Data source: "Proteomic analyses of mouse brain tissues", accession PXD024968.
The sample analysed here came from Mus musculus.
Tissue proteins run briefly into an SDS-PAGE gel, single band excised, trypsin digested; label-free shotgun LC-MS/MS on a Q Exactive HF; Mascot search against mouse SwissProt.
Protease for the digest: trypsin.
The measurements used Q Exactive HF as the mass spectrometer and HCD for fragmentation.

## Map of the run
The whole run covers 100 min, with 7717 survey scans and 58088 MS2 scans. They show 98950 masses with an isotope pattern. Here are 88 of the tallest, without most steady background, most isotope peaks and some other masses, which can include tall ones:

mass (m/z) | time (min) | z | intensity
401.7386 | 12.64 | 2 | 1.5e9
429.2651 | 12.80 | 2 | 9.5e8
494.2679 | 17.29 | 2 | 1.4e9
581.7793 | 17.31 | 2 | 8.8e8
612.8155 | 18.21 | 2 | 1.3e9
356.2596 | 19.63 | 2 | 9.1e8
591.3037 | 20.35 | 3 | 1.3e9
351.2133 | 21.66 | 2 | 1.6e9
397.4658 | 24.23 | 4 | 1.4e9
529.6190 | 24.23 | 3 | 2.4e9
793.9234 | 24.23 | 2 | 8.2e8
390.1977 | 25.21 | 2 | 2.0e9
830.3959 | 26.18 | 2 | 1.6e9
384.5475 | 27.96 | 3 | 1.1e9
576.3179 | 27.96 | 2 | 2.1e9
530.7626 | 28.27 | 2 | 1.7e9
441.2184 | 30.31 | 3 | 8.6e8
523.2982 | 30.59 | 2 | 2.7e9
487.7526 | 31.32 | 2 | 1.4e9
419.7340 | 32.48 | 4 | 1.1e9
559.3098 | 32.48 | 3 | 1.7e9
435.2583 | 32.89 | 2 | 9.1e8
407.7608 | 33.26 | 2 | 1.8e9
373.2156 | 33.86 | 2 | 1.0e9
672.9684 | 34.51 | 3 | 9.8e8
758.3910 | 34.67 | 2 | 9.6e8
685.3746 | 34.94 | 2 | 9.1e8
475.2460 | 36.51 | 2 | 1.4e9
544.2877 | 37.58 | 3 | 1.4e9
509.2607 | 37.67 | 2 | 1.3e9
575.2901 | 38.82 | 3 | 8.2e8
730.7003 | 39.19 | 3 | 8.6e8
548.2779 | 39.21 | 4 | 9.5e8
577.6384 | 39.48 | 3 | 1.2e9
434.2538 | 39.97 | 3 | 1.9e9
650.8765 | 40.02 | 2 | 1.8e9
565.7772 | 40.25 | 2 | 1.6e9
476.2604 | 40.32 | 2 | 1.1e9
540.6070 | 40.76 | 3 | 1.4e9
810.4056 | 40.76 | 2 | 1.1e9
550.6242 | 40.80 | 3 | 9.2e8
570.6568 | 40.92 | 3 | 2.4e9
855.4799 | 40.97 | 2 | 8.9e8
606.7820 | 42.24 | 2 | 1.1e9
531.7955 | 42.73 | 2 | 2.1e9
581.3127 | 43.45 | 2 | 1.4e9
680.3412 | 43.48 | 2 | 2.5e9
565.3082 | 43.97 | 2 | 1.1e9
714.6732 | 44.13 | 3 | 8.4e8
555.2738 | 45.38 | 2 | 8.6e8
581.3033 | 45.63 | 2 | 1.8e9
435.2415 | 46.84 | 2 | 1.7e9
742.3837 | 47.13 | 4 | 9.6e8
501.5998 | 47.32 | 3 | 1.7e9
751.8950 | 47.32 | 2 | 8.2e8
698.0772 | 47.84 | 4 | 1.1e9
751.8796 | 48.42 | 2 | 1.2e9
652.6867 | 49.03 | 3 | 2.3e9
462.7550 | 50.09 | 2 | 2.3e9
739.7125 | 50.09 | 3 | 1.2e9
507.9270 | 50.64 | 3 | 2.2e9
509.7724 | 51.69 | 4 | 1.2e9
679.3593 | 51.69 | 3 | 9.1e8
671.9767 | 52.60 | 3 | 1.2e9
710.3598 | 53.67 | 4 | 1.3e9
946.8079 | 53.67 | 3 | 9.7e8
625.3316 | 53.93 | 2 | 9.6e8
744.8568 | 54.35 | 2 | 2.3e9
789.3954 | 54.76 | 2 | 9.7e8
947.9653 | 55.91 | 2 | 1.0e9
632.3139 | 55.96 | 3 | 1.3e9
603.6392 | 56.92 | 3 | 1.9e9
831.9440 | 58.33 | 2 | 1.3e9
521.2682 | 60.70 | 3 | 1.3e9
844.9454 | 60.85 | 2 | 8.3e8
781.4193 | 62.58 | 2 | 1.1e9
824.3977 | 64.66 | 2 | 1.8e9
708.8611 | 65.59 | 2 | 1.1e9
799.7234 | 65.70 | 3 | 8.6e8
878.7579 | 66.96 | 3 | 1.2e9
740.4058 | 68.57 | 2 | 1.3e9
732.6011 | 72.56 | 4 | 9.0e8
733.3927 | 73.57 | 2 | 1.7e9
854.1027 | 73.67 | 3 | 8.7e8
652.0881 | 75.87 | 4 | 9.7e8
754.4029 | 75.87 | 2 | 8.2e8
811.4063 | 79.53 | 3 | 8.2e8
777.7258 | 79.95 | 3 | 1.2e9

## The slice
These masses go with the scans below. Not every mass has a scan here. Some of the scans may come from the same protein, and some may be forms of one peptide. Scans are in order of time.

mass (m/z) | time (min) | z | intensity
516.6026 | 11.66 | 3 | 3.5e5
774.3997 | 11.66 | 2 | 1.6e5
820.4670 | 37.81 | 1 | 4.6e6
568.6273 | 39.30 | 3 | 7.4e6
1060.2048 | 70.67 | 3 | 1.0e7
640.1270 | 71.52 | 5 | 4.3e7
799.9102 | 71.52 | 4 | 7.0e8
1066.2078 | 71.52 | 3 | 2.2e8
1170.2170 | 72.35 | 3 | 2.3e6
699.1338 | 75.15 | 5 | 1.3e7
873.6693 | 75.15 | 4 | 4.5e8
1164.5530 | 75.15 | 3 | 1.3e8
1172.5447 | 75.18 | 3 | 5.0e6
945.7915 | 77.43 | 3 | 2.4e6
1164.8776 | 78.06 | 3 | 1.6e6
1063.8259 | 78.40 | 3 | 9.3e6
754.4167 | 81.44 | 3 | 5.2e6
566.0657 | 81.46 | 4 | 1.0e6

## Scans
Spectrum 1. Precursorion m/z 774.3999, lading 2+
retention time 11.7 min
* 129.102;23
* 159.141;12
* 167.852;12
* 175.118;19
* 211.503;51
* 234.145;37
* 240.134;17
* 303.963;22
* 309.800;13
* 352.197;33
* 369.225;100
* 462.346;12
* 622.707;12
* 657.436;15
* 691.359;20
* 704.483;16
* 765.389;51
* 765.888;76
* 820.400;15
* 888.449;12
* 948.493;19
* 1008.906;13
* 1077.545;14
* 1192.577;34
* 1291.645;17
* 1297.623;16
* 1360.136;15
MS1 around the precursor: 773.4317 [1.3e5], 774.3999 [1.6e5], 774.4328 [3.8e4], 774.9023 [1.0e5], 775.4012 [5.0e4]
Sequence: QKVDEKETNLESK, near certain, 99%
Fragment matches:
y1-H2O	129.10
y2	234.15
b2-NH3	240.13
y6	691.36
precursor-H2O^2+	765.39
precursor-NH3^2+	765.89
y7	820.40
y8	948.49
y9	1077.55
y10	1192.58
y11	1291.65
b11-NH3	1297.62

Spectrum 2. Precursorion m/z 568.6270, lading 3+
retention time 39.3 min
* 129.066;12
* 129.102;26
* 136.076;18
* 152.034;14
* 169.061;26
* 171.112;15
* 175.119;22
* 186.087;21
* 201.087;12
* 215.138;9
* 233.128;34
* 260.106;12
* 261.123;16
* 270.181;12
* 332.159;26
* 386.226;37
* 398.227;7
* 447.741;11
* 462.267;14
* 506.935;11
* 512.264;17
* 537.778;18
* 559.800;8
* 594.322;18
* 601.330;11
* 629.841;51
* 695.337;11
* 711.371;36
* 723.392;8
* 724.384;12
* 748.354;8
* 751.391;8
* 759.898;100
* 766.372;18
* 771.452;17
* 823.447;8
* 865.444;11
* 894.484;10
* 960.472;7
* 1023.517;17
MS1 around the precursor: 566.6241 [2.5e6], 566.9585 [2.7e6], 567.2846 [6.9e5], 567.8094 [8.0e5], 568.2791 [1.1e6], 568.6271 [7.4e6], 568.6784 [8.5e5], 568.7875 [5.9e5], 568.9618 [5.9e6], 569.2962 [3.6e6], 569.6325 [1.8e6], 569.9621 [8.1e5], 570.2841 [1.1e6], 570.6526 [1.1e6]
Sequence: GQPYAITSDTPELRR, near certain, 99%
Fragment matches:
imm. Y	136.08
b2-NH3	169.06
y1	175.12
b2	186.09
internal IT	215.14
internal PY-CO	233.13
internal PY	261.12
internal PYA	332.16
y6^2+	386.23
y13^3+	506.94
y9^2+	537.78
y10^2+	594.32
y11^2+	629.84
y12^2+	711.37
y13-NH3^2+	751.39
y13^2+	759.90
y6	771.45

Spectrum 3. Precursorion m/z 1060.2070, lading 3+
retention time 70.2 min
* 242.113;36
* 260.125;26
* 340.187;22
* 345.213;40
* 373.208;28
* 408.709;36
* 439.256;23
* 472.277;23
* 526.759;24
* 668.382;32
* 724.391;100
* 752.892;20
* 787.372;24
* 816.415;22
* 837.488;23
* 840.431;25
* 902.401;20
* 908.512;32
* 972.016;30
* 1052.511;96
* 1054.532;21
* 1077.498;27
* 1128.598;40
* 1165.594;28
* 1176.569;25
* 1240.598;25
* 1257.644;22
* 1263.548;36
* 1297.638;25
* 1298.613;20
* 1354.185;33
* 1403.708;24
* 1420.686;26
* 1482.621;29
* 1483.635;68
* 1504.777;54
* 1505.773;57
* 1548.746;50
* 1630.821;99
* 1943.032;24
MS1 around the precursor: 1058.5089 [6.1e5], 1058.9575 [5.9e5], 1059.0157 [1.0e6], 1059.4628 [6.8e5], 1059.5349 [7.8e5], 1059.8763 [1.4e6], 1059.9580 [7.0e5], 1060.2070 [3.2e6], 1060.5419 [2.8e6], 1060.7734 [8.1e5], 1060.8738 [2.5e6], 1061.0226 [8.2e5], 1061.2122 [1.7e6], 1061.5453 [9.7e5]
Sequence: TTGIVLD(-18.01)SGDGVTHNVPIYEGYALPHAIMR, long shot, 10%; TTGIVLDSGD(-18.01)GVTHNVPIYEGYALPHAIMR, long shot, 10%; TTGIVLDSGDGVT(-18.01)HNVPIYEGYALPHAIMR, long shot, 10%; other, likely, 70%
Localization is not certain.
Fragment matches (top candidate):
b3-H2O	242.11
b3	260.13
a4	345.21
b4	373.21
b5	472.28
y6	724.39
y7	837.49
y8	908.51
b21^2+	1054.53
y10	1128.60
y11-NH3	1240.60
y11	1257.64
y24^2+	1297.64
y25^2+	1354.19
y26^2+	1403.71
y12	1420.69
b16	1548.75
y14	1630.82

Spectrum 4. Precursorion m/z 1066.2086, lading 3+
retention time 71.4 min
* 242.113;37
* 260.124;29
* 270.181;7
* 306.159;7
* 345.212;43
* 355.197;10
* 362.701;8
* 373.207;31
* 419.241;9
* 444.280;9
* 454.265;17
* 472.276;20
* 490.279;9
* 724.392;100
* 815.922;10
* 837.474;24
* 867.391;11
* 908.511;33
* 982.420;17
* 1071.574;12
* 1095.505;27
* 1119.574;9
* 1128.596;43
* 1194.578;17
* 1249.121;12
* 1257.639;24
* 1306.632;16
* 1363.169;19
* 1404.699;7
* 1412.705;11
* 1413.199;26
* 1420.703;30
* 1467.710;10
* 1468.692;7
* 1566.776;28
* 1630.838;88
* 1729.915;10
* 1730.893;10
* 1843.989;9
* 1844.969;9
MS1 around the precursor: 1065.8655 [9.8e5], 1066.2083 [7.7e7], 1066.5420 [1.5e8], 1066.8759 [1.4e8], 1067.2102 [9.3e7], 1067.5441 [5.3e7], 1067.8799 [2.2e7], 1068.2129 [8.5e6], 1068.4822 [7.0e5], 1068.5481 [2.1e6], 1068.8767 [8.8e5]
Sequence: TTGIVLDSGDGVTHNVPIYEGYALPHAIMR, near certain, 99%
Fragment matches:
b3-H2O	242.11
b3	260.12
internal GIV	270.18
y2	306.16
a4	345.21
b4-H2O	355.20
y6^2+	362.70
b4	373.21
y3	419.24
a5	444.28
b5-H2O	454.27
b5	472.28
y4	490.28
y6	724.39
y14^2+	815.92
y7	837.47
y8	908.51
y9	1071.57
y20^2+	1119.57
y10	1128.60
y23^2+	1249.12
y11	1257.64
y24^2+	1306.63
y25^2+	1363.17
y26^2+	1412.71
y26^2+ iso1	1413.20
y12	1420.70
b15	1467.71
b16	1566.78
y14	1630.84
y15	1729.92

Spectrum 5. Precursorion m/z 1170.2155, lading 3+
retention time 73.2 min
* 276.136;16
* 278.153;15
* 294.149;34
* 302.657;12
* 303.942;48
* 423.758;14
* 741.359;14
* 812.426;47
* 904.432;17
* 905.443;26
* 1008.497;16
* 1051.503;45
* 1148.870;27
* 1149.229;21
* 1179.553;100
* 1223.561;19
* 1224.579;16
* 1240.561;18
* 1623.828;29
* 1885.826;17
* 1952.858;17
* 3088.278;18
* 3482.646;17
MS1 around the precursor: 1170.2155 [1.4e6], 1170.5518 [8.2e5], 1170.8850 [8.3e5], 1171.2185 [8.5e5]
Sequence: FRC(+57.02)PETLFQPSFIGMESAGIHETTYN(+0.98)SIM(+15.99)K, toss-up, 40%; FRC(+57.02)PETLFQPSFIGM(+15.99)ESAGIHETTYN(+0.98)SIMK, long shot, 10%; other, toss-up, 50%
Localization is not certain.
Fragment matches (top candidate):
y2-H2O	276.14
y2	294.15
y13^2+	741.36
b7	904.43
b8	1051.50
b9	1179.55
y10	1240.56
b13	1623.83
y17	1885.83

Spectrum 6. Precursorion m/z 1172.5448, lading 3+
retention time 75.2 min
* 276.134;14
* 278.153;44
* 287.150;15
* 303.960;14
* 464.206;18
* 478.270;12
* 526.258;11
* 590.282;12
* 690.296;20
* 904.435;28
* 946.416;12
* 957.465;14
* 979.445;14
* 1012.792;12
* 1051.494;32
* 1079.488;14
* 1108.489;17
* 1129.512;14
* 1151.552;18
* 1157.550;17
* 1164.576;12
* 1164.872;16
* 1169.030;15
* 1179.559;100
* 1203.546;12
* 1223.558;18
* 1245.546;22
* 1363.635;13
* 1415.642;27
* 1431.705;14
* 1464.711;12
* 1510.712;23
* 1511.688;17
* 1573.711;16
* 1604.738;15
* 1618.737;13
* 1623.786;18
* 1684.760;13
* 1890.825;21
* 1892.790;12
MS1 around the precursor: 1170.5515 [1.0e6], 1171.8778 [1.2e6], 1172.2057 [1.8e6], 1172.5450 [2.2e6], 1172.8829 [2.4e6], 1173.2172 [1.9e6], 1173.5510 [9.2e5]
Sequence: FRC(+57.02)PETLFQPSFIGMESAGIHETTYNSIMK + an aluminium ion in place of three protons (+23.958 Da) (site open), toss-up, 40%; other, toss-up, 60%
Fragment matches:
internal FQ	276.13
y2	278.15
b2-NH3	287.15
b3	464.21
y4	478.27
b8^2+	526.26
b9^2+	590.28
b5	690.30
b7	904.44
y8	957.47
b8	1051.49
y21^2+	1169.03
b9	1179.56
y10	1223.56
b11	1363.64
y13	1464.71
b12	1510.71
b13	1623.79
y29^2+	1684.76
y17	1892.79

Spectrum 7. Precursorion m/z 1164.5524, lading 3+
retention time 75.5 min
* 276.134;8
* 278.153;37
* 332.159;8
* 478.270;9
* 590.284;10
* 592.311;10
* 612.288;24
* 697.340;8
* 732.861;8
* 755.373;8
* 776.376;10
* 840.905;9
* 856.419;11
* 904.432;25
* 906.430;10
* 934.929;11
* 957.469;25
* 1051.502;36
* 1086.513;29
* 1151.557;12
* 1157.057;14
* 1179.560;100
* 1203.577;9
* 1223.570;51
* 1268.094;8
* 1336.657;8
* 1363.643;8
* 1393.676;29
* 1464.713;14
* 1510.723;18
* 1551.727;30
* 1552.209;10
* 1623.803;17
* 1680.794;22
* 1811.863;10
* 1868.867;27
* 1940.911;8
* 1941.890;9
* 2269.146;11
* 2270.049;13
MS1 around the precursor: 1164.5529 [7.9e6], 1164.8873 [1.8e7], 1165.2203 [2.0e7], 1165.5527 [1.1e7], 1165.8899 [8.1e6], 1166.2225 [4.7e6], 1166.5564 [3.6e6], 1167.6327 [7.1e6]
Sequence: FRC(+57.02)PETLFQPSFIGMESAGIHETTYNSIMK, near certain, 99%
Fragment matches:
internal FQ	276.13
y2	278.15
internal PSF	332.16
y4	478.27
b9^2+	590.28
y5	592.31
y10^2+	612.29
y12^2+	697.34
y13^2+	732.86
y6	755.37
y14^2+	776.38
b14^2+	840.91
y7	856.42
b7	904.43
b15^2+	906.43
y17^2+	934.93
y8	957.47
b8	1051.50
y9	1086.51
a9	1151.56
y21^2+	1157.06
b9	1179.56
b21^2+	1203.58
y10	1223.57
b22^2+	1268.09
y11	1336.66
b11	1363.64
y12	1393.68
y13	1464.71
b12	1510.72
b13	1623.80
b15	1811.86
y17	1868.87
b16	1940.91

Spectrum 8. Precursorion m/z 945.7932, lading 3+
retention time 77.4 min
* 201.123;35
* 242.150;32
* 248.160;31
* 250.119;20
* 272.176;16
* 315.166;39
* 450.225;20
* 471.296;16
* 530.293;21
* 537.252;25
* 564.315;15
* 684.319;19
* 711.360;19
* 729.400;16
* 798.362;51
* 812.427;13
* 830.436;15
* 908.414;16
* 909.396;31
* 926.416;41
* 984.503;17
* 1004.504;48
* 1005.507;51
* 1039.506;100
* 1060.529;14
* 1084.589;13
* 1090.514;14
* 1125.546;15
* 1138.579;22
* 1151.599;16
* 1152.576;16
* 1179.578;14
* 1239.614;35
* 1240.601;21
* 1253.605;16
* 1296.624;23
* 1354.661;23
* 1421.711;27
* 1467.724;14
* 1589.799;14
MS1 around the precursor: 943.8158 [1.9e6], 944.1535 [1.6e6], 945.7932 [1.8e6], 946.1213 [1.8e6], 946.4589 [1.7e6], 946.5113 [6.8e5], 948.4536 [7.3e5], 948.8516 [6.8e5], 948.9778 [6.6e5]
Sequence: SINYC(+57.02)ETPKFQLDTVLQNFSSDTK, very likely, 90%
Fragment matches:
b2	201.12
internal QL	242.15
y2	248.16
b3	315.17
y4	450.23
y5	537.25
y6	684.32
y7	798.36
y8-H2O	908.41
y8-NH3	909.40
y8	926.42
y17^2+	984.50
y9	1039.51
y10	1138.58
y20^2+	1179.58
y11	1239.61
y12	1354.66
y13	1467.72

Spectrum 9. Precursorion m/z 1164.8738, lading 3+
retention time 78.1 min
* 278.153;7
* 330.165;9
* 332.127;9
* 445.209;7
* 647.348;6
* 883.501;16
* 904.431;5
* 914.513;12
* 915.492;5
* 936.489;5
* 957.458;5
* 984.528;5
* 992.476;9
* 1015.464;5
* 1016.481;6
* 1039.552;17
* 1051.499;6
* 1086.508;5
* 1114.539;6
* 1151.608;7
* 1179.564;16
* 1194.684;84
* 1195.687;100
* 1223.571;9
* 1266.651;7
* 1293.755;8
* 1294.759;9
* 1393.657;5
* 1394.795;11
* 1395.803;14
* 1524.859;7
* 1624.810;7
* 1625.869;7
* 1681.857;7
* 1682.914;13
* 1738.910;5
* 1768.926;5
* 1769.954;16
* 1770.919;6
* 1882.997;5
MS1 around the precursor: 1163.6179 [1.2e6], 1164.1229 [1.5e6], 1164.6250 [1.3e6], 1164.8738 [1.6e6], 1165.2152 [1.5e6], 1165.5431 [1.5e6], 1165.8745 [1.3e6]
Sequence: FRC(+57.02)PETLFQPSFIGMESAGIHETTYNSIMK selected as M+1, likely, 75%; other, long shot, 25%
Fragment matches:
y2	278.15
b7	904.43
y8	957.46
b8	1051.50
y9	1086.51
b9	1179.56
y10	1223.57
y12	1393.66

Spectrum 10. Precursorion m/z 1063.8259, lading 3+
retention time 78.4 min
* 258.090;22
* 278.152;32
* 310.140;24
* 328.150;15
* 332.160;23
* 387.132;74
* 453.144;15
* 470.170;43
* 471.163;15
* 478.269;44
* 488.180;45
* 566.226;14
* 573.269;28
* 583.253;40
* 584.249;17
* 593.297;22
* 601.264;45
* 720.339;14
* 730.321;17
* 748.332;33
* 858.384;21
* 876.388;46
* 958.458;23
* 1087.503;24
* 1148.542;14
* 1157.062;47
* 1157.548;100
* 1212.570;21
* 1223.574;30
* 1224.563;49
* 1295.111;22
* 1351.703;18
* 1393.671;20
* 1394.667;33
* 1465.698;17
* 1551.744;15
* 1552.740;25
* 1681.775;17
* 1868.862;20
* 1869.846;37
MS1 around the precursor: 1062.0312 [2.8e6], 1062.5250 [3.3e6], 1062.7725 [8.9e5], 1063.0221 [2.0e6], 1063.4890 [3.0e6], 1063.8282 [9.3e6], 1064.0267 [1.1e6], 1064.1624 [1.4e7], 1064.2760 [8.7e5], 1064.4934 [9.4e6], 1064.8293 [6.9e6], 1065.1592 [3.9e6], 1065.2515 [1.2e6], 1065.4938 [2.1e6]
Sequence: C(+57.02)PETLFQPSFIGMESAGIHETTYN(+0.98)SIMK, near certain, 99%
Fragment matches:
b2	258.09
y2	278.15
internal PET-H2O	310.14
internal PET	328.15
internal PSF	332.16
b3	387.13
b4-H2O	470.17
y4	478.27
b4	488.18
a5	573.27
b5-H2O	583.25
y5	593.30
b5	601.26
a6	720.34
b6-H2O	730.32
b6	748.33
b7-H2O	858.38
b7	876.39
y8	958.46
y9	1087.50
y21-H2O^2+	1148.54
y21^2+	1157.55
y22-H2O^2+	1212.57
y10	1224.56
y23^2+	1295.11
y25-NH3^2+	1393.67
y12	1394.67
y13	1465.70
y14	1552.74
y15	1681.78
y17	1869.85

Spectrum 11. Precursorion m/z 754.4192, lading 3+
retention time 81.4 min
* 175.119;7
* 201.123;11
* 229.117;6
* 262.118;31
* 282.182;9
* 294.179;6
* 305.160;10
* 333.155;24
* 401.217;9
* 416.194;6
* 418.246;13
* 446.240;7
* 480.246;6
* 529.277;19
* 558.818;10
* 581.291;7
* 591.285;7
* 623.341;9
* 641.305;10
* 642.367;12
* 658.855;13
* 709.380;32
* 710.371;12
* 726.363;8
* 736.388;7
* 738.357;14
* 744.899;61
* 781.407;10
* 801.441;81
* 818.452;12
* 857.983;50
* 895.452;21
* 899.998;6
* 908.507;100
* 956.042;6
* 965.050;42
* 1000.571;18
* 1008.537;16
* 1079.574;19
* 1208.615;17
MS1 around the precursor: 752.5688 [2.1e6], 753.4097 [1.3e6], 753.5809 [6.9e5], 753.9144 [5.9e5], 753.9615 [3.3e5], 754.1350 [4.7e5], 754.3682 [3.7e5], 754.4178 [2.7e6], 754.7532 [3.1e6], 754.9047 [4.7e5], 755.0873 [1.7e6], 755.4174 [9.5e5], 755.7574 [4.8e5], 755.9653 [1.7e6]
Sequence: GGFALTLLATAEAARPQGLFTR, near certain, 99%
Fragment matches:
y1	175.12
b3	262.12
a4	305.16
b4	333.16
y7-NH3^2+	401.22
a5	418.25
b5	446.24
b6-H2O	529.28
y10^2+	558.82
y11^2+	623.34
b7-H2O	642.37
y12^2+	658.86
y13^2+	709.38
y14-NH3^2+	736.39
y14^2+	744.90
y15^2+	801.44
y7	818.45
y16^2+	857.98
y17-NH3^2+	900.00
y17^2+	908.51
y18-H2O^2+	956.04
y18^2+	965.05
y19^2+	1000.57
Apparently also in the isolation window: LSVEALNSLTGEFK, 2+, precursor 754.40. Ions: b2 201.12, y2 294.18, y4 480.25, y5 581.29, y7 781.41, y8 895.45, y9 1008.54, y10 1079.57, y11 1208.62

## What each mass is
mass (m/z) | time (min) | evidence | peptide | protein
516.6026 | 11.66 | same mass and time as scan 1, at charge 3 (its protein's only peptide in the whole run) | QKVDEKETNLESK | Smtnl1 (rests on one peptide)
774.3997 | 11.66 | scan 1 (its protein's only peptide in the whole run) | QKVDEKETNLESK | Smtnl1 (rests on one peptide)
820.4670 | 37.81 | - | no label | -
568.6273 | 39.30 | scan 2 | GQPYAITSDTPELRR | Neb
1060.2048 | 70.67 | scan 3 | TTGIVLD(-18.01)SGDGVTHNVPIYEGYALPHAIMR (only a guess) | Acta1 (or a close relative), if the peptide is right
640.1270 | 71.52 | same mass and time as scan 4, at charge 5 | TTGIVLDSGDGVTHNVPIYEGYALPHAIMR | Acta1 (or a close relative)
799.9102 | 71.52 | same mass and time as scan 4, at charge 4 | TTGIVLDSGDGVTHNVPIYEGYALPHAIMR | Acta1 (or a close relative)
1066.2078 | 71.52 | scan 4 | TTGIVLDSGDGVTHNVPIYEGYALPHAIMR | Acta1 (or a close relative)
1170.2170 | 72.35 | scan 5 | FRC(+57.02)PETLFQPSFIGMESAGIHETTYN(+0.98)SIM(+15.99)K (only a guess) | Acta1 (or a close relative), if the peptide is right
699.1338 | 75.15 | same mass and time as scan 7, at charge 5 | FRC(+57.02)PETLFQPSFIGMESAGIHETTYNSIMK | Acta1 (or a close relative)
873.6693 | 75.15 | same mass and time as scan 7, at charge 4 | FRC(+57.02)PETLFQPSFIGMESAGIHETTYNSIMK | Acta1 (or a close relative)
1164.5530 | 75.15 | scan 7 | FRC(+57.02)PETLFQPSFIGMESAGIHETTYNSIMK | Acta1 (or a close relative)
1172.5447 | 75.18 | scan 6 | FRC(+57.02)PETLFQPSFIGMESAGIHETTYNSIMK plus an aluminium ion in place of three protons (+23.958 Da), site not determined (only a guess) | Acta1 (or a close relative), if the peptide is right
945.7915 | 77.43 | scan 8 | SINYC(+57.02)ETPKFQLDTVLQNFSSDTK | Neb
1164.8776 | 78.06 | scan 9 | FRC(+57.02)PETLFQPSFIGMESAGIHETTYNSIMK selected as M+1 (uncertain) | Acta1 (or a close relative), if the peptide is right
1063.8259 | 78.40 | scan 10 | C(+57.02)PETLFQPSFIGMESAGIHETTYN(+0.98)SIMK | Acta1 (or a close relative)
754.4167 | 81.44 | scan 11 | GGFALTLLATAEAARPQGLFTR | Jph2
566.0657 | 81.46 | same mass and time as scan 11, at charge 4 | GGFALTLLATAEAARPQGLFTR | Jph2

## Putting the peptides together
- Scans 2 and 8: 2 peptides of Nebulin (Neb, A0A571BF58). These scans cover residues 105-119 and 393-416 of its 7523 residues.
- Scans 4, 7 and 10: 3 peptides of Actin, alpha skeletal muscle (Acta1, P68134). These scans cover residues 150-179 and 257-286 of its 377 residues. Each could also come from a close relative. Scans 3, 5, 6 and 9 may belong here too.